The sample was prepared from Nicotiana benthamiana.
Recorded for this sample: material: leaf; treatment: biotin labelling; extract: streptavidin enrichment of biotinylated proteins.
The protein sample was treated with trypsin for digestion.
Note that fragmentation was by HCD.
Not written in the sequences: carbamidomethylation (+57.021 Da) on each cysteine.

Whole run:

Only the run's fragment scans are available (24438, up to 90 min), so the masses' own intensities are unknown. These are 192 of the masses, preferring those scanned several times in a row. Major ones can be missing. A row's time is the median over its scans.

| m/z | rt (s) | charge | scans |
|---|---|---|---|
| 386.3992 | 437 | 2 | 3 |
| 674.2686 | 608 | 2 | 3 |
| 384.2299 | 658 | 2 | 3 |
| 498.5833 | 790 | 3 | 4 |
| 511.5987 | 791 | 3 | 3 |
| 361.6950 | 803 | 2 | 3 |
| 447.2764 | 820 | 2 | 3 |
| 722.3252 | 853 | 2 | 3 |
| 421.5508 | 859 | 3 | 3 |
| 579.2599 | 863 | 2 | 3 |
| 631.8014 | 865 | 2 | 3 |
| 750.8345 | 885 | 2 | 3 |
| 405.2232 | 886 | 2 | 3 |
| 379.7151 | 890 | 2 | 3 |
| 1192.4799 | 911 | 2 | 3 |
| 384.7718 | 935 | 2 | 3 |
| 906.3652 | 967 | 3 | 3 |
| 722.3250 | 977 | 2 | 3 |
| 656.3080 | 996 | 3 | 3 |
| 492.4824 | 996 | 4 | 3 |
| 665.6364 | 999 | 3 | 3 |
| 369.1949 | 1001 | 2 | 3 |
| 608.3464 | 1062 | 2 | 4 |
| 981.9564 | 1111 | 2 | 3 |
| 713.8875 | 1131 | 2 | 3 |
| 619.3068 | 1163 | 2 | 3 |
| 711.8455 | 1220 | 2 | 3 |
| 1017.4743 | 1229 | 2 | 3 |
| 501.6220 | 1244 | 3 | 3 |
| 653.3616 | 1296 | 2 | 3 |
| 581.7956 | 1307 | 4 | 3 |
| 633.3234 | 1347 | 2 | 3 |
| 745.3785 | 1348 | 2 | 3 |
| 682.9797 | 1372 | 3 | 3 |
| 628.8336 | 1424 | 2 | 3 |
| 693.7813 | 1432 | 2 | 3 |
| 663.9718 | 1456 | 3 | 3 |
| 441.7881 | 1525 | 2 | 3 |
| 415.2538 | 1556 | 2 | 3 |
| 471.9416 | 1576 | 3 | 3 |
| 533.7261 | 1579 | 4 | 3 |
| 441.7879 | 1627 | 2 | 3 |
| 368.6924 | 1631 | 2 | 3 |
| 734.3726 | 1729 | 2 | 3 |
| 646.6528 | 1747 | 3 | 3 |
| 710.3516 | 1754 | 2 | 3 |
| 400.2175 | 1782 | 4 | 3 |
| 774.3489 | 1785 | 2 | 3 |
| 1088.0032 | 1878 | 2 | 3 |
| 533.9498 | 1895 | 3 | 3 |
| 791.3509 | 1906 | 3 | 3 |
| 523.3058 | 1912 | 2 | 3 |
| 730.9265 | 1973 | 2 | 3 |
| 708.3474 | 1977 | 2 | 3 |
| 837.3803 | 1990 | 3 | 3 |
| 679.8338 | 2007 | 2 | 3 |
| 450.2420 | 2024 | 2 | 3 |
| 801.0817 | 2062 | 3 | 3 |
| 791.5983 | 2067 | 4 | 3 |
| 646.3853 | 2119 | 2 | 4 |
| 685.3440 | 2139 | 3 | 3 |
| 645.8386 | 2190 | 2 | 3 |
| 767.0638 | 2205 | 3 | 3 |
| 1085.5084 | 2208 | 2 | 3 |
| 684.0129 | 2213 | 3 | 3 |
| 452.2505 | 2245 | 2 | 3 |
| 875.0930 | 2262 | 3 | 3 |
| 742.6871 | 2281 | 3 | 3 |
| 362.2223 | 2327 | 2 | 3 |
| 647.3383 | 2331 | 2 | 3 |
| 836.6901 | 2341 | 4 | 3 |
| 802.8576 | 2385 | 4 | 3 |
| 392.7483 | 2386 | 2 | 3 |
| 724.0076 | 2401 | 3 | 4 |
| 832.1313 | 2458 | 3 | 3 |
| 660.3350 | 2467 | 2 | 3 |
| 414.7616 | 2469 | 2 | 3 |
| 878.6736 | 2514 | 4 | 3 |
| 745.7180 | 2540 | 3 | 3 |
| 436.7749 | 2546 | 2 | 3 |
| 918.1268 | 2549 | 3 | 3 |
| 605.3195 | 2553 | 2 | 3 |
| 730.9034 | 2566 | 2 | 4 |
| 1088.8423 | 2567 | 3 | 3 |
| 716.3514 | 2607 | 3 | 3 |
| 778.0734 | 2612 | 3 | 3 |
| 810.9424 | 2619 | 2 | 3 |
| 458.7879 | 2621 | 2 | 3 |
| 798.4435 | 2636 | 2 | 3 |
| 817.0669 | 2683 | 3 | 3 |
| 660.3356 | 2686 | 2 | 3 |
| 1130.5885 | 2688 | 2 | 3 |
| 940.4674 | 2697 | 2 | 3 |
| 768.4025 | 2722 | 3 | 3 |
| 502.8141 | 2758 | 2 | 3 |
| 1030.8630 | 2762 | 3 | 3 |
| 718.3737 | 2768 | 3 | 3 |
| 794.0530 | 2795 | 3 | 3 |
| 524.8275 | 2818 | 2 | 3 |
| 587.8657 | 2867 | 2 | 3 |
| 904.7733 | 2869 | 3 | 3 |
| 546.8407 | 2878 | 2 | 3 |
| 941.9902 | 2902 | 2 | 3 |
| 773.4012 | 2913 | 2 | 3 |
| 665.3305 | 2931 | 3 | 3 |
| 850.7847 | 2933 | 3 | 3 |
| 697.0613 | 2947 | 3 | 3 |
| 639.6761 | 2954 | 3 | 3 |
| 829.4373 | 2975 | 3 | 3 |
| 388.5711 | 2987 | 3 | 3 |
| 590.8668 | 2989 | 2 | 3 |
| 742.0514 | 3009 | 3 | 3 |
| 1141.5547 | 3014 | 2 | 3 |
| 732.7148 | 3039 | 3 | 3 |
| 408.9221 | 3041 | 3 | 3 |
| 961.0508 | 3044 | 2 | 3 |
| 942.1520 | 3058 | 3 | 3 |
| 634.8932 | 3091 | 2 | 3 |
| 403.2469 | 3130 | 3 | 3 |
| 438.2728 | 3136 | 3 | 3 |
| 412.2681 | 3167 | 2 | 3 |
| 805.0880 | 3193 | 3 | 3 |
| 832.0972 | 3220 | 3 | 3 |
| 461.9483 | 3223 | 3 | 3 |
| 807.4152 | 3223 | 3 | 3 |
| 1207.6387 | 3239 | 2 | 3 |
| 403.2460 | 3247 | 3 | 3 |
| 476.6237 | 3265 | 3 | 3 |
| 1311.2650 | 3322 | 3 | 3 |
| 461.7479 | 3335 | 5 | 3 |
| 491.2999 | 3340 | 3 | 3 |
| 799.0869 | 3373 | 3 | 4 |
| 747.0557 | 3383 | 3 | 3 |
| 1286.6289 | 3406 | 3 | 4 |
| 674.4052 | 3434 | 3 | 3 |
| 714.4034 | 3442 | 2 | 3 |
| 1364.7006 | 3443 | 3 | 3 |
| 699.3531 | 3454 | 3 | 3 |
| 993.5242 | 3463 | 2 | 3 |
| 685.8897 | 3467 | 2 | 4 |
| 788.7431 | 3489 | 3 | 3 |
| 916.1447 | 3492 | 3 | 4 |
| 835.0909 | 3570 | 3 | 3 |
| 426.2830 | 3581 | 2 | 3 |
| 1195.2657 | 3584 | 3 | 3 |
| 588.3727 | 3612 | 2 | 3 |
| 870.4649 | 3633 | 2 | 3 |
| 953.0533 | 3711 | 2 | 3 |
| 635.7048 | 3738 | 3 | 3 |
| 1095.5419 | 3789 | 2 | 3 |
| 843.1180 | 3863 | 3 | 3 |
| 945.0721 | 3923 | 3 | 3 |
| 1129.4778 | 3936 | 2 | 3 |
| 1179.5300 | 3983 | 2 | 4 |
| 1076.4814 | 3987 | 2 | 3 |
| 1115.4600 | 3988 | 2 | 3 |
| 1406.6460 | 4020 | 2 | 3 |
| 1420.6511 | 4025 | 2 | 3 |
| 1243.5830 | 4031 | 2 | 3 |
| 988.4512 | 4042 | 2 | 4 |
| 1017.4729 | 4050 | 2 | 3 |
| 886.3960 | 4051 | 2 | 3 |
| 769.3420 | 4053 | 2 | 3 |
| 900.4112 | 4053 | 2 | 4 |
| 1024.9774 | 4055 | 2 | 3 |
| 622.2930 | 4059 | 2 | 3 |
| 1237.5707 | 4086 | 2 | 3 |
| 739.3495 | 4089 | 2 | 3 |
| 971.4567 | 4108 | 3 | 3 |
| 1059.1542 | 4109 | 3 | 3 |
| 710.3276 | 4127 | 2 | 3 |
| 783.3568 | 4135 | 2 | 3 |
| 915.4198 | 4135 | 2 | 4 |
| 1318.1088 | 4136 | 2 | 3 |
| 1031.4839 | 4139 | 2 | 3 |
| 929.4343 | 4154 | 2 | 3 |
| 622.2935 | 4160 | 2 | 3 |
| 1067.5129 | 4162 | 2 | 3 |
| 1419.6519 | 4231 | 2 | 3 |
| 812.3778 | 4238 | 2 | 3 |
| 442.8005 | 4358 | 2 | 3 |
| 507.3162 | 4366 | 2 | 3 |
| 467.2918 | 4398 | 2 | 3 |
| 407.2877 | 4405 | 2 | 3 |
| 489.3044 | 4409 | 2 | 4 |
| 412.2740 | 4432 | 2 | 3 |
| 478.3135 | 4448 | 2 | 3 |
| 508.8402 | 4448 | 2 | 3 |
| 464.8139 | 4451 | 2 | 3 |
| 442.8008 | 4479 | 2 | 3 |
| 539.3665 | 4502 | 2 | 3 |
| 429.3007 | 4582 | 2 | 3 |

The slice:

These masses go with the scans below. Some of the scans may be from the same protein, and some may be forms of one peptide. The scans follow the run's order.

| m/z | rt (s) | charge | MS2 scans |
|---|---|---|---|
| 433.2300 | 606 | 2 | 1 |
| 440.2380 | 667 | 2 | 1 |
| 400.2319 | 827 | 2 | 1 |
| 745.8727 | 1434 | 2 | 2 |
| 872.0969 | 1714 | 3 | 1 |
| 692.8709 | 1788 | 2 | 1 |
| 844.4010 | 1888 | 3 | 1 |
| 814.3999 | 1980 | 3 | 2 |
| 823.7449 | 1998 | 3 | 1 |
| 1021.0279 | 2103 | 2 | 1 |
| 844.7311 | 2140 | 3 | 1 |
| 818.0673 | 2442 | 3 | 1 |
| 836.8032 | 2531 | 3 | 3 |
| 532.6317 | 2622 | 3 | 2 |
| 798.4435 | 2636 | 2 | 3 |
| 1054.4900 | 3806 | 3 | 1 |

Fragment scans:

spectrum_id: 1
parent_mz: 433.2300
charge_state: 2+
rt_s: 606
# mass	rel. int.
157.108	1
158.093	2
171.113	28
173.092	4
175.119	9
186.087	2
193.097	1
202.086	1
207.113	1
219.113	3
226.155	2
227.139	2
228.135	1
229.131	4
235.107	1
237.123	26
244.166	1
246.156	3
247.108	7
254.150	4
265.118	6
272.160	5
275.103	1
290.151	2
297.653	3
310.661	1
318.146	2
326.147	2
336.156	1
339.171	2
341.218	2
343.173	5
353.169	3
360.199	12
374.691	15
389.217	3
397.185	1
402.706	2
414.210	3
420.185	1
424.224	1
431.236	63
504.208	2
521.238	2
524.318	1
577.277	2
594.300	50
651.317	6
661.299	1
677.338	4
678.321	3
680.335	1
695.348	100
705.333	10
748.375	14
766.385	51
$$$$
Ranked matches:
* VATYANAR (0.99)
Marked peaks:
175.119  y1+
246.156  y2+
360.199  y3+
431.236  y4+
594.300  y5+
297.653  y5++
695.348  y6+
766.385  y7+
171.113  b2+
272.160  b3+
157.108  y1-H2O+
158.093  y1-NH3+
229.131  y2-NH3+
343.173  y3-NH3+
414.210  y4-NH3+
577.277  y5-NH3+
677.338  y6-H2O+
678.321  y6-NH3+
339.171  y6-H2O++
748.375  y7-H2O+
374.691  y7-H2O++
254.150  b3-H2O+
244.166  a3+
424.224  precursor-H2O++
173.092  internal AT
186.087  internal AN
207.113  internal YA-CO
235.107  internal YA
237.123  internal TY-CO
247.108  internal TY-H2O
265.118  internal TY
318.146  internal ATY-H2O
336.156  internal ATY
420.185  internal YANA

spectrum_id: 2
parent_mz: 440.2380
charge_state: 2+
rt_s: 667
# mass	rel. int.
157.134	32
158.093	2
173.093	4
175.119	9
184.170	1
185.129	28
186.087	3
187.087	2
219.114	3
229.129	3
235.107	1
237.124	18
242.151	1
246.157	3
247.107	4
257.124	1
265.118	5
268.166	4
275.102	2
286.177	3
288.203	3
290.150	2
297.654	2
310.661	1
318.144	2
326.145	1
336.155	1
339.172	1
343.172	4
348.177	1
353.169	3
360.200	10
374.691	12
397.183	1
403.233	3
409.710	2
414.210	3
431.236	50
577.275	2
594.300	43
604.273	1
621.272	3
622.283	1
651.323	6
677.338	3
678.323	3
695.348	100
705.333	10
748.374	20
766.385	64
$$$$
Ranked matches:
* IATYANAR (0.99)
Marked peaks:
175.119  y1+
246.157  y2+
360.200  y3+
431.236  y4+
594.300  y5+
297.654  y5++
695.348  y6+
348.177  y6++
766.385  y7+
185.129  b2+
286.177  b3+
158.093  y1-NH3+
229.129  y2-NH3+
343.172  y3-NH3+
414.210  y4-NH3+
577.275  y5-NH3+
677.338  y6-H2O+
678.323  y6-NH3+
339.172  y6-H2O++
748.374  y7-H2O+
374.691  y7-H2O++
268.166  b3-H2O+
157.134  a2+
173.093  internal AT
186.087  internal AN
235.107  internal YA
237.124  internal TY-CO
247.107  internal TY-H2O
257.124  internal ANA
265.118  internal TY
318.144  internal ATY-H2O
336.155  internal ATY

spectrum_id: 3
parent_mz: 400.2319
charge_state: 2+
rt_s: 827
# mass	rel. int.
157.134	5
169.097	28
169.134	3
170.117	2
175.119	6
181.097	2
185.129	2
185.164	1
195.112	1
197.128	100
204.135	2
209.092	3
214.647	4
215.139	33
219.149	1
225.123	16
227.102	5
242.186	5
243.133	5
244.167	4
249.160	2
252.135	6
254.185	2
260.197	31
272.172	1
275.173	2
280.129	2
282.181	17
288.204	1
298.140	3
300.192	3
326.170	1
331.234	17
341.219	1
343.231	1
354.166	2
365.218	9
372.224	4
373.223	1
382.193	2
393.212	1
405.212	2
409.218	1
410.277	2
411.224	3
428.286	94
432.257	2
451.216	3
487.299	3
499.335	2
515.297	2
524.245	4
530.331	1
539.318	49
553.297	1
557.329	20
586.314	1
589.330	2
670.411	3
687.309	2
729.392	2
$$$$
Ranked matches:
* EIEPALK (0.90)
Marked peaks:
260.197  y2+
331.234  y3+
428.286  y4+
214.647  y4++
557.329  y5+
670.411  y6+
243.133  b2+
242.186  y2-H2O+
410.277  y4-H2O+
539.318  y5-H2O+
225.123  b2-H2O+
354.166  b3-H2O+
451.216  b4-H2O+
215.139  a2+
157.134  internal AL-CO
169.097  internal PA
185.129  internal AL
209.092  internal EP-H2O
227.102  internal EP
280.129  internal EPA-H2O
282.181  internal PAL
298.140  internal EPA
411.224  internal IEPA

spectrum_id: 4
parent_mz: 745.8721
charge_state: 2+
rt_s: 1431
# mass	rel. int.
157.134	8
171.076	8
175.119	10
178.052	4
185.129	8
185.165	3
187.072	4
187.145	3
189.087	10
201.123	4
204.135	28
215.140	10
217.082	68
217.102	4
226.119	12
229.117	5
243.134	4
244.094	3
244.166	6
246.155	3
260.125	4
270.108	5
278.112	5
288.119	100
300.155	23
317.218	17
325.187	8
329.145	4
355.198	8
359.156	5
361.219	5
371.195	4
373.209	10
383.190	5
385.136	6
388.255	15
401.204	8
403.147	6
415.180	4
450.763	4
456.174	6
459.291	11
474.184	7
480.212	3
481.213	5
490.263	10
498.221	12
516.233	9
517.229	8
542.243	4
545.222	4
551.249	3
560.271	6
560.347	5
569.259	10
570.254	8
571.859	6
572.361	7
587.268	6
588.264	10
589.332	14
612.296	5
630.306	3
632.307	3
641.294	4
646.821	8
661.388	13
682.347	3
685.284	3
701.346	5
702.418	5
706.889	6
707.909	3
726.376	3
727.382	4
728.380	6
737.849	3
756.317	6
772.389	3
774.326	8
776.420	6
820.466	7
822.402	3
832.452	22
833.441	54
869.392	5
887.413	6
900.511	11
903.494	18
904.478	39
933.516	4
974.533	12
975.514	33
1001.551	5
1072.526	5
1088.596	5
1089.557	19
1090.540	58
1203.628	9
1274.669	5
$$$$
Ranked matches:
* TDALDAAGN[Deamidated]TTAAIGK (0.99)
Marked peaks:
204.135  y2+
317.218  y3+
388.255  y4+
459.291  y5+
560.347  y6+
661.388  y7+
776.420  y8+
833.441  y9+
904.478  y10+
975.514  y11+
1090.540  y12+
1203.628  y13+
1274.669  y14+
217.082  b2+
288.119  b3+
401.204  b4+
516.233  b5+
587.268  b6+
1072.526  y12-H2O+
270.108  b3-H2O+
383.190  b4-H2O+
498.221  b5-H2O+
569.259  b6-H2O+
189.087  a2+
260.125  a3+
373.209  a4+
157.134  internal AL-CO
185.129  internal AL
187.072  internal DA
201.123  internal LD-CO
229.117  internal LD
244.094  internal AGN[Deamidated]
300.155  internal DAL
371.195  internal ALDA
415.180  internal DALD

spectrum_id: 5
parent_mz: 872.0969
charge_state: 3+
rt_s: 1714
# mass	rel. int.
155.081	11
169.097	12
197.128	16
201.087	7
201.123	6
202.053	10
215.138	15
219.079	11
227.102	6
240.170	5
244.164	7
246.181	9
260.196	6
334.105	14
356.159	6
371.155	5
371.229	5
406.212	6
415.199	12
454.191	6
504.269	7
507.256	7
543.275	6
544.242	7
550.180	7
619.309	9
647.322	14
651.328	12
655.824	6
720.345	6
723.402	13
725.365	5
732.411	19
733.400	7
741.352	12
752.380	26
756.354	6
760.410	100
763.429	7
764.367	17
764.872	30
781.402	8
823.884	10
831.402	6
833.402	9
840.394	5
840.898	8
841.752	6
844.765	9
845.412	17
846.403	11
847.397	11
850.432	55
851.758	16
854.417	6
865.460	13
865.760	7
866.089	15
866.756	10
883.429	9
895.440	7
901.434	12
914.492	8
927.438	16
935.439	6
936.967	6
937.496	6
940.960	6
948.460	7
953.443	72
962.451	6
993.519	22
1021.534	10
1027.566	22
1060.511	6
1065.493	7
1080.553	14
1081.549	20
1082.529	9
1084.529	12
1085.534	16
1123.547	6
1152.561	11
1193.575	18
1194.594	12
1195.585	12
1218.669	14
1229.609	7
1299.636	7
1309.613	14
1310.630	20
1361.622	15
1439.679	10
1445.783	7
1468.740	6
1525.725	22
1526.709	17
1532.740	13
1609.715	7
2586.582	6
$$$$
Ranked matches:
* RQFNTIPGLM[Oxidation]EGTAKPDYATCVK as its M+1 isotope (0.99)
Marked peaks:
246.181  y2+
406.212  y3+
507.256  y4+
741.352  y6+
953.443  y8+
1081.549  y9+
1152.561  y10+
1310.630  y12+
655.824  y12++
1439.679  y13+
720.345  y13++
927.438  y17++
647.322  b5+
760.410  b6+
914.492  b8+
1027.566  b9+
1532.740  b14+
936.967  b17++
935.439  y8-H2O+
895.440  y17-CH4SO++
1082.529  y20-H2O++
732.411  a6+
850.432  precursor-CH4SO+++
865.760  precursor-H2O+++
866.089  precursor-NH3+++
334.105  internal M[Oxidation]EG
415.199  internal PGLM[Oxidation]
544.242  internal PGLM[Oxidation]E

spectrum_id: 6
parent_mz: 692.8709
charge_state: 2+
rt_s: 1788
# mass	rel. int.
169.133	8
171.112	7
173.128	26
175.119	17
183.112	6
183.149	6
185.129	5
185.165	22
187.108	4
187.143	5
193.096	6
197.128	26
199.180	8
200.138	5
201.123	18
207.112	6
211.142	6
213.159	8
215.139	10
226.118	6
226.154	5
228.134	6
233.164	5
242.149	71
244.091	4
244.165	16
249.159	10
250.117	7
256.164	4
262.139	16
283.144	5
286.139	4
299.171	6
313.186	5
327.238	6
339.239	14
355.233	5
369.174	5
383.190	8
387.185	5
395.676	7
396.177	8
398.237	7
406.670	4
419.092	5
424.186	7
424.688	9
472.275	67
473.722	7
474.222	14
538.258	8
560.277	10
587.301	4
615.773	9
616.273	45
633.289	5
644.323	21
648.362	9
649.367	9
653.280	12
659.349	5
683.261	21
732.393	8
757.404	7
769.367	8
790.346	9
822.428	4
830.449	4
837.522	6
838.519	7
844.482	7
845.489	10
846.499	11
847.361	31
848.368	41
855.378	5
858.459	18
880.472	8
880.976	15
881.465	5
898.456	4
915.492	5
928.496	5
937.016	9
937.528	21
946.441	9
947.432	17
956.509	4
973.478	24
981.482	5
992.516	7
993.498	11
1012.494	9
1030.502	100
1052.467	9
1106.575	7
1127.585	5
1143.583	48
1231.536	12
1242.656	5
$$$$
Ranked matches:
* AAVIGDTIGDPLKD (0.99)
Marked peaks:
262.139  y2+
472.275  y4+
587.301  y5+
644.323  y6+
757.404  y7+
858.459  y8+
973.478  y9+
1030.502  y10+
1143.583  y11+
1242.656  y12+
242.149  b3+
355.233  b4+
1012.494  y10-H2O+
327.238  a4+
286.139  internal IGD
339.239  internal PLK
383.190  internal IGDP
387.185  internal IGDT

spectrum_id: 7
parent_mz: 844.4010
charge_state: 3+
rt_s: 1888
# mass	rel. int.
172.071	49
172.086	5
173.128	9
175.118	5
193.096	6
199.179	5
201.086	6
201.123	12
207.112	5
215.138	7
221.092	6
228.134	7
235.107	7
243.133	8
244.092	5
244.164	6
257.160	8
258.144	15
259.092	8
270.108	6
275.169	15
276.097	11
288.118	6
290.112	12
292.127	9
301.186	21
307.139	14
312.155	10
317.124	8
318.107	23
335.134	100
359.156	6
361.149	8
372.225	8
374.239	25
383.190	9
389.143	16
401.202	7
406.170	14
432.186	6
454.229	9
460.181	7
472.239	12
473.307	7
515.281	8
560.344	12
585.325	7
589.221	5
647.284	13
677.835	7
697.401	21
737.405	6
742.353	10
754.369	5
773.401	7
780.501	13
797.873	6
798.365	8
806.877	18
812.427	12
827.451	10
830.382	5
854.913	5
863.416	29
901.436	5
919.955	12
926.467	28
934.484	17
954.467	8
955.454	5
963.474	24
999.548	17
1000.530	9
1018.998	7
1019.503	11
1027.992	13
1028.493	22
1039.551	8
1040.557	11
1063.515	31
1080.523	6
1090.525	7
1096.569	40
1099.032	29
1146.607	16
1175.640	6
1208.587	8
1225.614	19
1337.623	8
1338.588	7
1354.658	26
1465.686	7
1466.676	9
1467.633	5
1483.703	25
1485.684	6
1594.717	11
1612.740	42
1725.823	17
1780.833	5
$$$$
Ranked matches:
* NGYAAESLIEEEEGINDHSVVQK (0.99)
Marked peaks:
275.169  y2+
374.239  y3+
473.307  y4+
560.344  y5+
697.401  y6+
812.427  y7+
926.467  y8+
1039.551  y9+
1096.569  y10+
1225.614  y11+
1354.658  y12+
677.835  y12++
1483.703  y13+
742.353  y13++
1612.740  y14+
806.877  y14++
1725.823  y15+
863.416  y15++
919.955  y16++
963.474  y17++
1027.992  y18++
1063.515  y19++
1099.032  y20++
172.071  b2+
335.134  b3+
406.170  b4+
257.160  y2-H2O+
258.144  y2-NH3+
1208.587  y11-NH3+
1337.623  y12-NH3+
1465.686  y13-H2O+
1466.676  y13-NH3+
1594.717  y14-H2O+
797.873  y14-H2O++
798.365  y14-NH3++
954.467  y17-H2O++
1018.998  y18-H2O++
1090.525  y20-NH3++
317.124  b3-H2O+
318.107  b3-NH3+
389.143  b4-NH3+
460.181  b5-NH3+
589.221  b6-NH3+
901.436  b9-H2O+
307.139  a3+
173.128  internal SL-CO
193.096  internal GY-CO
201.086  internal AE
201.123  internal SL
207.112  internal YA-CO
215.138  internal IE-CO
221.092  internal GY
228.134  internal IN
235.107  internal YA
243.133  internal IE
259.092  internal EE
270.108  internal AES-H2O
288.118  internal AES
292.127  internal GYA
359.156  internal AAES
401.202  internal AESL
1019.503  y18-H2O++ iso1
1028.493  y18++ iso1

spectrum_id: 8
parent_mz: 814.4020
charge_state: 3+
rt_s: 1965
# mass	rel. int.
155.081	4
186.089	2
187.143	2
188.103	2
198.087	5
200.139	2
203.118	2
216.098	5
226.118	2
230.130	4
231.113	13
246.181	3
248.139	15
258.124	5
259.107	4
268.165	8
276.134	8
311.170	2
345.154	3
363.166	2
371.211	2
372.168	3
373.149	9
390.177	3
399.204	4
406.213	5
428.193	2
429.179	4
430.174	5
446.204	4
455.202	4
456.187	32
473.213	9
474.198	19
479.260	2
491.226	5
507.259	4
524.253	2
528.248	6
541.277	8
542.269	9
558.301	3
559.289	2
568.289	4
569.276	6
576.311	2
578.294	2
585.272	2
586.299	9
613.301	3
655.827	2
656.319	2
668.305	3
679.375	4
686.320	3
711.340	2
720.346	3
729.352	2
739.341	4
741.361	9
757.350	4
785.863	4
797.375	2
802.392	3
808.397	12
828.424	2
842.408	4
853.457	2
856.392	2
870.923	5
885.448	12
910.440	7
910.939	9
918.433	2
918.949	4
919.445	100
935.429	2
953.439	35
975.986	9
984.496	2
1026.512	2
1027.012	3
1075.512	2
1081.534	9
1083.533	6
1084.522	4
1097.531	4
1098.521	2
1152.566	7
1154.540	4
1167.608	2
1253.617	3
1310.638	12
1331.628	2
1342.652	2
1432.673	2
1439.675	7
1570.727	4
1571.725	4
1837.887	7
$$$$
Ranked matches:
* QFNTIPGLMEGTAKPDYATCVK (0.99)
Marked peaks:
246.181  y2+
406.213  y3+
507.259  y4+
578.294  y5+
741.361  y6+
856.392  y7+
953.439  y8+
1081.534  y9+
541.277  y9++
1152.566  y10+
1253.617  y11+
1310.638  y12+
655.827  y12++
1439.675  y13+
720.346  y13++
1570.727  y14+
785.863  y14++
842.408  y15++
870.923  y16++
1837.887  y17+
919.445  y17++
975.986  y18++
1026.512  y19++
1083.533  y20++
276.134  b2+
390.177  b3+
491.226  b4+
1098.521  b20++
935.429  y8-H2O+
711.340  y13-H2O++
910.440  y17-H2O++
910.939  y17-NH3++
258.124  b2-H2O+
259.107  b2-NH3+
372.168  b3-H2O+
373.149  b3-NH3+
473.213  b4-H2O+
474.198  b4-NH3+
586.299  b5-H2O+
853.457  b8-H2O+
984.496  b9-H2O+
1342.652  b13-H2O+
248.139  a2+
808.397  precursor-H2O+++
155.081  internal PG
188.103  internal NT-CO
198.087  internal NT-H2O
200.139  internal AK
216.098  internal NT
268.165  internal IPG
345.154  internal FNT-H2O
363.166  internal FNT
399.204  internal PGLM
528.248  internal PGLME
585.272  internal PGLMEG
1027.012  y19++ iso1
1571.725  y14+ iso1

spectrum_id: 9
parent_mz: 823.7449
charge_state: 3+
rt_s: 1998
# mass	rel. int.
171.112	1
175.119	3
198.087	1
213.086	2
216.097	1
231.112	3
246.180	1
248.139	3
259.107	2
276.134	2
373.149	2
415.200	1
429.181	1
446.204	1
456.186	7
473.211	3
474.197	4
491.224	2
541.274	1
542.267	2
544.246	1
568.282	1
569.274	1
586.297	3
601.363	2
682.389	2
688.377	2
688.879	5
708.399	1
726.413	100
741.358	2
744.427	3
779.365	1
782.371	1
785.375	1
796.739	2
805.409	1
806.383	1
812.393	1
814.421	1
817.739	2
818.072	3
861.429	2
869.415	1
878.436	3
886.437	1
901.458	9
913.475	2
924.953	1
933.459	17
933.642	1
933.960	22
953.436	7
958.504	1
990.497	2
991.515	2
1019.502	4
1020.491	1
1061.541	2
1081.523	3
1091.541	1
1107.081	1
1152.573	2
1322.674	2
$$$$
Ranked matches:
* QFNTIPGLM[Oxidation]EGLAKPDYATCVK (0.90)
Marked peaks:
246.180  y2+
741.358  y6+
953.436  y8+
1081.523  y9+
541.274  y9++
1152.573  y10+
1322.674  y12+
933.459  y17++
276.134  b2+
491.224  b4+
901.458  y17-CH4SO++
924.953  y17-NH3++
259.107  b2-NH3+
373.149  b3-NH3+
473.211  b4-H2O+
474.197  b4-NH3+
586.297  b5-H2O+
248.139  a2+
817.739  precursor-H2O+++
818.072  precursor-NH3+++
415.200  internal PGLM[Oxidation]
544.246  internal PGLM[Oxidation]E
933.960  y17++ iso1

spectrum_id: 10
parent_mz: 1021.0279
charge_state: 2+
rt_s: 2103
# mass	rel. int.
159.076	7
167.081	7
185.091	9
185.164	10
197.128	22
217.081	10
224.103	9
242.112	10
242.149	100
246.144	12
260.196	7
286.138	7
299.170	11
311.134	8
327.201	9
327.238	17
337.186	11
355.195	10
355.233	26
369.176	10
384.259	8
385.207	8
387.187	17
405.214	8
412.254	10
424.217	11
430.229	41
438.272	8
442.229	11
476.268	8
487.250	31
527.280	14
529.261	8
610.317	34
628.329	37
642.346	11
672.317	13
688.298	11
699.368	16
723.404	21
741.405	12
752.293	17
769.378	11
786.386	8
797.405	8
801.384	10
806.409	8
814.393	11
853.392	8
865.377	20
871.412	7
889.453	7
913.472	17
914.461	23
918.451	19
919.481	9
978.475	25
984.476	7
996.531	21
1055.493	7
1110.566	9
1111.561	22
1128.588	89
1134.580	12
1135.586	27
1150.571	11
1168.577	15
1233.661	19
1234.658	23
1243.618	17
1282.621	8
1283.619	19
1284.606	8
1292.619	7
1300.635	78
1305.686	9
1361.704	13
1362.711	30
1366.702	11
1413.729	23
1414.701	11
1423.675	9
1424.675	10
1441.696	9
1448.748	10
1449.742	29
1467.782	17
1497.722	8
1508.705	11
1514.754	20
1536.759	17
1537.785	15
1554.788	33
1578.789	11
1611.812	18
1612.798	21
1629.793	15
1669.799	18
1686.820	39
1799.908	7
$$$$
Relative to scan 6, this peptide measures about 656.31 Da heavier. Recurring here: scan 6's b3+ and b4+. Moved by the same mass: that scan's y2+ to 918.451 (y9+ here), y4+ to 1128.588 (y11+ here), y5+ to 1243.618 (y12+ here), y6+ to 1300.635 (y13+ here), y7+ to 1413.729 (y14+ here).
Ranked matches:
* AAVIGDTIGDPLKDTSGPSLN (0.99)
Marked peaks:
246.144  y2+
430.229  y4+
487.250  y5+
918.451  y9+
1128.588  y11+
1243.618  y12+
1300.635  y13+
1413.729  y14+
1514.754  y15+
1629.793  y16+
1686.820  y17+
1799.908  y18+
242.149  b3+
355.233  b4+
412.254  b5+
527.280  b6+
628.329  b7+
741.405  b8+
913.472  b10+
1366.702  b14+
1467.782  b15+
1554.788  b16+
1611.812  b17+
806.409  b17++
1110.566  y11-H2O+
1111.561  y11-NH3+
1282.621  y13-H2O+
1283.619  y13-NH3+
1497.722  y15-NH3+
1612.798  y16-NH3+
1669.799  y17-NH3+
610.317  b7-H2O+
723.404  b8-H2O+
1233.661  b13-H2O+
1234.658  b13-NH3+
1449.742  b15-H2O+
1537.785  b16-NH3+
769.378  b16-NH3++
797.405  b17-H2O++
889.453  b19-H2O++
327.238  a4+
384.259  a5+
167.081  internal PS-H2O
185.091  internal PS
217.081  internal DT
224.103  internal SGP-H2O
242.112  internal SGP
286.138  internal IGD
355.195  internal GPSL
385.207  internal VIGD
387.187  internal IGDT
642.346  internal PLKDTS

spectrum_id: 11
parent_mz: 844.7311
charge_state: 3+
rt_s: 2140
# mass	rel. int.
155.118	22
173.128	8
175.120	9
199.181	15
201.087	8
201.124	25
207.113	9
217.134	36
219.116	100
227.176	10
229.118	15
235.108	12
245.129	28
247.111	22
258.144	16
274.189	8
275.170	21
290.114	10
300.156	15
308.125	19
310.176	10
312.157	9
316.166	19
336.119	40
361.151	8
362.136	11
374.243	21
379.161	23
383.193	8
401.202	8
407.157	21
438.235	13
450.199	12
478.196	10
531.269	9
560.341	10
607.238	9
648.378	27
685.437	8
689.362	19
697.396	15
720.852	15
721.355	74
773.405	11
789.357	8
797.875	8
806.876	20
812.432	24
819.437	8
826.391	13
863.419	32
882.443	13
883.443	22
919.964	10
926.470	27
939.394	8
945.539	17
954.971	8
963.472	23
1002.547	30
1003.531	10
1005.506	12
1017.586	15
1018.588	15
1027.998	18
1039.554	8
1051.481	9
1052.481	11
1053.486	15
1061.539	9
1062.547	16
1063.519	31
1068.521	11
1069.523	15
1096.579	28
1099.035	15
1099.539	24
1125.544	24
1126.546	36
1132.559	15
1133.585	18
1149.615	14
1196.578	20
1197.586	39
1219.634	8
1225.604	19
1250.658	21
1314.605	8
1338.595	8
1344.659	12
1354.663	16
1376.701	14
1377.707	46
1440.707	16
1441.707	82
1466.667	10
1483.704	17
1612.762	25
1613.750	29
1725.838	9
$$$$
Against scan 7, this peptide measures about 0.99 Da heavier. Recurring here: scan 7's y14++, y15+, y15++, y16++, y17++, y18++, y19++ and y20++. Moved by the same mass: scan 7's b3+ to 336.119, b4+ to 407.157.
Ranked matches:
* N[Deamidated]GYAAESLIEEEEGINDHSVVQK (0.95)
Marked peaks:
275.170  y2+
374.243  y3+
560.341  y5+
697.396  y6+
812.432  y7+
926.470  y8+
1039.554  y9+
1096.579  y10+
1225.604  y11+
1354.663  y12+
1483.704  y13+
1612.762  y14+
806.876  y14++
1725.838  y15+
863.419  y15++
919.964  y16++
963.472  y17++
1027.998  y18++
1063.519  y19++
1099.035  y20++
336.119  b3+
407.157  b4+
478.196  b5+
607.238  b6+
258.144  y2-NH3+
1466.667  y13-NH3+
797.875  y14-H2O++
954.971  y17-NH3++
308.125  a3+
379.161  a4+
450.199  a5+
300.156  internal EGI
401.202  internal AESL
1099.539  y20++ iso1

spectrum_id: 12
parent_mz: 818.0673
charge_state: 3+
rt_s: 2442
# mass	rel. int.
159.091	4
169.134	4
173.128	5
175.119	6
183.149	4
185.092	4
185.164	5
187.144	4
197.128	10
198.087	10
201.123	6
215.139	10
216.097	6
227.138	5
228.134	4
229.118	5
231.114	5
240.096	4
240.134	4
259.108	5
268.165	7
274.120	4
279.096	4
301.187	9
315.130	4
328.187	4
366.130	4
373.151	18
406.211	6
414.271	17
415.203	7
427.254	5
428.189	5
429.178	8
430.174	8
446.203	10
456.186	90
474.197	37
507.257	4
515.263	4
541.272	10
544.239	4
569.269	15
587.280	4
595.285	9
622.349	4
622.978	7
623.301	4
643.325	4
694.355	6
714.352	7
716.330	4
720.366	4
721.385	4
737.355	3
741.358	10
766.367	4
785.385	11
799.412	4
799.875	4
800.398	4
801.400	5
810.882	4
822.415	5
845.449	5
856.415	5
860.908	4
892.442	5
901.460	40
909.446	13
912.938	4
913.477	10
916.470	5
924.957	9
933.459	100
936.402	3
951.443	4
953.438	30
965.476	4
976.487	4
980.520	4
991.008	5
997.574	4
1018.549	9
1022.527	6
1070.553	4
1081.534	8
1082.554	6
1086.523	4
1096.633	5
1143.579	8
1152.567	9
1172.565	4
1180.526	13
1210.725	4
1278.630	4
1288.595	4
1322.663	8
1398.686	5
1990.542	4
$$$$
Against scan 9, this peptide measures about 17.03 Da lighter. Shared peaks include scan 9's y8+, y9+, y9++, y10+, y12+ and y17++. Moved by the same mass: that scan's b2+ to 259.108, b4+ to 474.197.
Ranked matches:
* [Gln->pyro-Glu]-QFNTIPGLM[Oxidation]EGLAKPDYATCVK (0.99)
Marked peaks:
406.211  y3+
507.257  y4+
953.438  y8+
1081.534  y9+
541.272  y9++
1152.567  y10+
1322.663  y12+
799.875  y14++
933.459  y17++
259.108  b2+
373.151  b3+
474.197  b4+
587.280  b5+
741.358  b7+
856.415  b16++
936.402  y8-NH3+
901.460  y17-CH4SO++
924.957  y17-NH3++
456.186  b4-H2O+
569.269  b5-H2O+
231.114  a2+
446.203  a4+
187.144  internal TI-CO
197.128  internal TI-H2O
198.087  internal NT-H2O
215.139  internal TI
216.097  internal NT
268.165  internal IPG
279.096  internal DY
415.203  internal PGLM[Oxidation]
544.239  internal PGLM[Oxidation]E

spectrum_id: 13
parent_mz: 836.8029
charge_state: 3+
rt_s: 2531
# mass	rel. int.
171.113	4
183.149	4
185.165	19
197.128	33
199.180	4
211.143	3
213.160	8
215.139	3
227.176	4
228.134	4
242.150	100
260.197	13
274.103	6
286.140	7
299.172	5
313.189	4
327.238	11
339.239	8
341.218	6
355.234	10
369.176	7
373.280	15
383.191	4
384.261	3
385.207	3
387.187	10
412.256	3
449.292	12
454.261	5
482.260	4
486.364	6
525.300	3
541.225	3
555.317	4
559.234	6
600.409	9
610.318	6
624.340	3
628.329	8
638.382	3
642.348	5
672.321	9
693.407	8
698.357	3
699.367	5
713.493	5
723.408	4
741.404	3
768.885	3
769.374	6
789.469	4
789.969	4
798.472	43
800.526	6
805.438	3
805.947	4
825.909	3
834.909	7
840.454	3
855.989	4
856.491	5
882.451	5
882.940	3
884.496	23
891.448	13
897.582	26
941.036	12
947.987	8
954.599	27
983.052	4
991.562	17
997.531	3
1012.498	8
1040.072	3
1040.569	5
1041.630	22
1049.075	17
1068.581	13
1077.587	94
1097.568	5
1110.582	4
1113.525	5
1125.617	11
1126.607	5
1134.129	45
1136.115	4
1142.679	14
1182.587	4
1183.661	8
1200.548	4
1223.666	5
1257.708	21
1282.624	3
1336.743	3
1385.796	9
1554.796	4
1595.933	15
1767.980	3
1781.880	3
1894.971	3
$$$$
Against scan 10, this peptide measures about 467.35 Da heavier. Recurring here: that scan's b3+, b4+, b5+, b7+ and b16+. Shifted by that mass: scan 10's y2+ to 713.493 (y6+ here), y4+ to 897.582 (y8+ here), y5+ to 954.599 (y9+ here), y9+ to 1385.796 (y13+ here), y11+ to 1595.933 (y15+ here).
Ranked matches:
* AAVIGDTIGDPLKDTSGPSLNILIK (0.99)
Marked peaks:
260.197  y2+
373.280  y3+
486.364  y4+
600.409  y5+
713.493  y6+
800.526  y7+
897.582  y8+
449.292  y8++
954.599  y9+
1041.630  y10+
1142.679  y11+
1257.708  y12+
1385.796  y13+
693.407  y13++
1595.933  y15+
798.472  y15++
855.989  y16++
1767.980  y17+
884.496  y17++
941.036  y18++
991.562  y19++
1049.075  y20++
1077.587  y21++
1134.129  y22++
1183.661  y23++
242.150  b3+
355.234  b4+
412.256  b5+
628.329  b7+
1554.796  b16+
789.469  y15-H2O++
983.052  y19-NH3++
1040.072  y20-H2O++
1040.569  y20-NH3++
1125.617  y22-NH3++
610.318  b7-H2O+
723.408  b8-H2O+
327.238  a4+
384.261  a5+
171.113  internal AV
183.149  internal PL-CO
185.165  internal VI-CO
197.128  internal TI-H2O
199.180  internal IL-CO
211.143  internal PL
213.160  internal VI
215.139  internal TI
227.176  internal IL
228.134  internal LN
274.103  internal GDT
286.140  internal IGD
339.239  internal PLK
341.218  internal LNI
383.191  internal IGDP
385.207  internal VIGD
387.187  internal IGDT
525.300  internal PSLNI
555.317  internal PLKDT
638.382  internal PSLNIL
642.348  internal PLKDTS
789.969  y15-H2O++ iso1
856.491  y16++ iso1

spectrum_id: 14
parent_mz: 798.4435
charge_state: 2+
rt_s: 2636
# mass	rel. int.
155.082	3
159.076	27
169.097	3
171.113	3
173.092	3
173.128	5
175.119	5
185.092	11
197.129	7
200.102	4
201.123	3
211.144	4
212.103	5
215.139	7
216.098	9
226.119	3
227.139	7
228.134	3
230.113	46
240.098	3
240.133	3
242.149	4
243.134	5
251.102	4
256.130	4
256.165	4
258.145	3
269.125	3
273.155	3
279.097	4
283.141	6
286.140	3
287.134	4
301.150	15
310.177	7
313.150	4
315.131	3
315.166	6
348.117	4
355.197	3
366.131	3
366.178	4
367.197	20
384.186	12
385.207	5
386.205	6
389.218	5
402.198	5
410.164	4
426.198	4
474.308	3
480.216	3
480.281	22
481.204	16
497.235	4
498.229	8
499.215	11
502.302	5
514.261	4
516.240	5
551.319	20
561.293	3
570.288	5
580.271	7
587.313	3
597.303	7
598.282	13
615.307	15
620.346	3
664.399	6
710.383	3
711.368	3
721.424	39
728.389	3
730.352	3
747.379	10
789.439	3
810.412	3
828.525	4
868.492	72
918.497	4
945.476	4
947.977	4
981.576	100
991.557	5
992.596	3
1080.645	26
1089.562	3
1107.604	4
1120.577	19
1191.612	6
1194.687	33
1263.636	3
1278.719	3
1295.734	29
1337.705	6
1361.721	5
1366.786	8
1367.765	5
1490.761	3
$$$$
Ranked matches:
* TGAATNVIFGLALGYK (0.99)
Marked peaks:
310.177  y2+
367.197  y3+
480.281  y4+
551.319  y5+
664.399  y6+
721.424  y7+
868.492  y8+
981.576  y9+
1080.645  y10+
1194.687  y11+
1295.734  y12+
159.076  b2+
230.113  b3+
301.150  b4+
402.198  b5+
516.240  b6+
615.307  b7+
728.389  b8+
1278.719  y12-NH3+
212.103  b3-H2O+
283.141  b4-H2O+
384.186  b5-H2O+
498.229  b6-H2O+
499.215  b6-NH3+
597.303  b7-H2O+
598.282  b7-NH3+
710.383  b8-H2O+
711.368  b8-NH3+
273.155  a4+
587.313  a7+
789.439  precursor-H2O++
155.082  internal AT-H2O
171.113  internal GL
173.092  internal AT
200.102  internal GAA
216.098  internal TN
242.149  internal GLA
269.125  internal ATN-H2O
287.134  internal ATN
315.166  internal TNV
386.205  internal ATNV
389.218  internal FGLA

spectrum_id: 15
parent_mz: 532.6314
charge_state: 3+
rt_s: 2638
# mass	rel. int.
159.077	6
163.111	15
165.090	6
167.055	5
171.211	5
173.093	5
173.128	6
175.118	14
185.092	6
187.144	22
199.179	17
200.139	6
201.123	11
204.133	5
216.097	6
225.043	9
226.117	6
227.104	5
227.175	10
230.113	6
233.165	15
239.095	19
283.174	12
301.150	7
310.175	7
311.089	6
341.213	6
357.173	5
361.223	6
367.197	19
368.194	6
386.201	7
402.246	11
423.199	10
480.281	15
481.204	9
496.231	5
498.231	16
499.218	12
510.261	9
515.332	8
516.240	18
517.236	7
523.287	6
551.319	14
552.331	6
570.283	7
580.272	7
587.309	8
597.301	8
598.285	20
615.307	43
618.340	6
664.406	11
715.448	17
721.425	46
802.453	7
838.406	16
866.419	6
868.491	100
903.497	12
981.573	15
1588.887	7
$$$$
Same neutral mass as scan 14, at another charge and at about the same time. Recurring here: that scan's y2+, y3+, y4+, y5+, y6+, y7+, y8+ and y9+.
Ranked matches:
* TGAATNVIFGLALGYK (0.99)
Marked peaks:
310.175  y2+
367.197  y3+
480.281  y4+
551.319  y5+
664.406  y6+
721.425  y7+
868.491  y8+
981.573  y9+
159.077  b2+
230.113  b3+
301.150  b4+
516.240  b6+
615.307  b7+
498.231  b6-H2O+
499.218  b6-NH3+
597.301  b7-H2O+
598.285  b7-NH3+
587.309  a7+
173.093  internal AT
216.097  internal TN
386.201  internal ATNV

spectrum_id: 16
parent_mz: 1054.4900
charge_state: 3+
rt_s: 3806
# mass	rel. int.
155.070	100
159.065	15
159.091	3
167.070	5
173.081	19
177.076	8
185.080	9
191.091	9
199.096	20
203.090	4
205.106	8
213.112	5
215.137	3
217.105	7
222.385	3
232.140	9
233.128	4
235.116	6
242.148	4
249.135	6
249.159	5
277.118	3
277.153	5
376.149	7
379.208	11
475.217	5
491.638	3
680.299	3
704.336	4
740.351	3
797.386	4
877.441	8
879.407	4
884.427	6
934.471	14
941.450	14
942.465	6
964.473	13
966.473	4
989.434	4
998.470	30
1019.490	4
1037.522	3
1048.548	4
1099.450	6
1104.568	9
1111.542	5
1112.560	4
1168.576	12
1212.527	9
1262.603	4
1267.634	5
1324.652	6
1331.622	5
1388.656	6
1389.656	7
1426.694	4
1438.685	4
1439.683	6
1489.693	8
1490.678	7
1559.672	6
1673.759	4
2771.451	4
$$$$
Ranked matches:
* LYYGDDWEGLFEAITGYGLGGSSM[Oxidation]ALFGR (0.99)
Marked peaks:
232.140  y2+
379.208  y3+
797.386  y7+
884.427  y8+
941.450  y9+
998.470  y10+
1111.542  y11+
1168.576  y12+
1331.622  y13+
1388.656  y14+
1489.693  y15+
277.153  b2+
1099.450  b9+
1212.527  b10+
1559.672  b13+
934.471  y10-CH4SO+
1267.634  y13-CH4SO+
1324.652  y14-CH4SO+
966.473  y19-H2O++
249.159  a2+
159.091  immonium W
1389.656  y14+ iso1

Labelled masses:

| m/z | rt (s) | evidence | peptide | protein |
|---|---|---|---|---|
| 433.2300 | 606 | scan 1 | VATYANAR | a variant or close relative of NbPPA1.1 |
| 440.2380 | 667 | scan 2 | IATYANAR | NbPPA1.1 |
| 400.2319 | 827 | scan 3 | EIEPALK | NbPPA1.1 |
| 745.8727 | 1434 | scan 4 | TDALDAAGN[Deamidated]TTAAIGK | NbPPA1.1 |
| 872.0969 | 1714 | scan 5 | RQFNTIPGLM[Oxidation]EGTAKPDYATCVK as its M+1 isotope | NbPPA1.1 |
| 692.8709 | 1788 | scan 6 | AAVIGDTIGDPLKD | a variant or close relative of NbPPA1.1 |
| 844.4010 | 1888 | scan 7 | NGYAAESLIEEEEGINDHSVVQK | NbPPA1.1 |
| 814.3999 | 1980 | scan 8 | QFNTIPGLMEGTAKPDYATCVK | NbPPA1.1 |
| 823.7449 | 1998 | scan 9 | QFNTIPGLM[Oxidation]EGLAKPDYATCVK | a variant or close relative of NbPPA1.1 |
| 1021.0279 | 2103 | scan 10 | AAVIGDTIGDPLKDTSGPSLN | a variant or close relative of NbPPA1.1 |
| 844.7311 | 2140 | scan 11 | N[Deamidated]GYAAESLIEEEEGINDHSVVQK | NbPPA1.1 |
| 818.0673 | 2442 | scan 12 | [Gln->pyro-Glu]-QFNTIPGLM[Oxidation]EGLAKPDYATCVK | a variant or close relative of NbPPA1.1 |
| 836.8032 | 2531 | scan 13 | AAVIGDTIGDPLKDTSGPSLNILIK | a variant or close relative of NbPPA1.1 |
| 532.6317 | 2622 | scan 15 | TGAATNVIFGLALGYK | NbPPA1.1 |
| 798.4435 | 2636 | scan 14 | TGAATNVIFGLALGYK | NbPPA1.1 |
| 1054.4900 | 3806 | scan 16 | LYYGDDWEGLFEAITGYGLGGSSM[Oxidation]ALFGR | NbPPA1.1 |

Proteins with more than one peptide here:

- Scans 1, 2, 3, 4, 5, 6, 7, 8, 9, 10, 11, 12, 13, 14, 15 and 16: 13 peptides of H(+)-exporting diphosphatase (NbPPA1.1, A0A238MN04, Nicotiana benthamiana) or of its close relatives.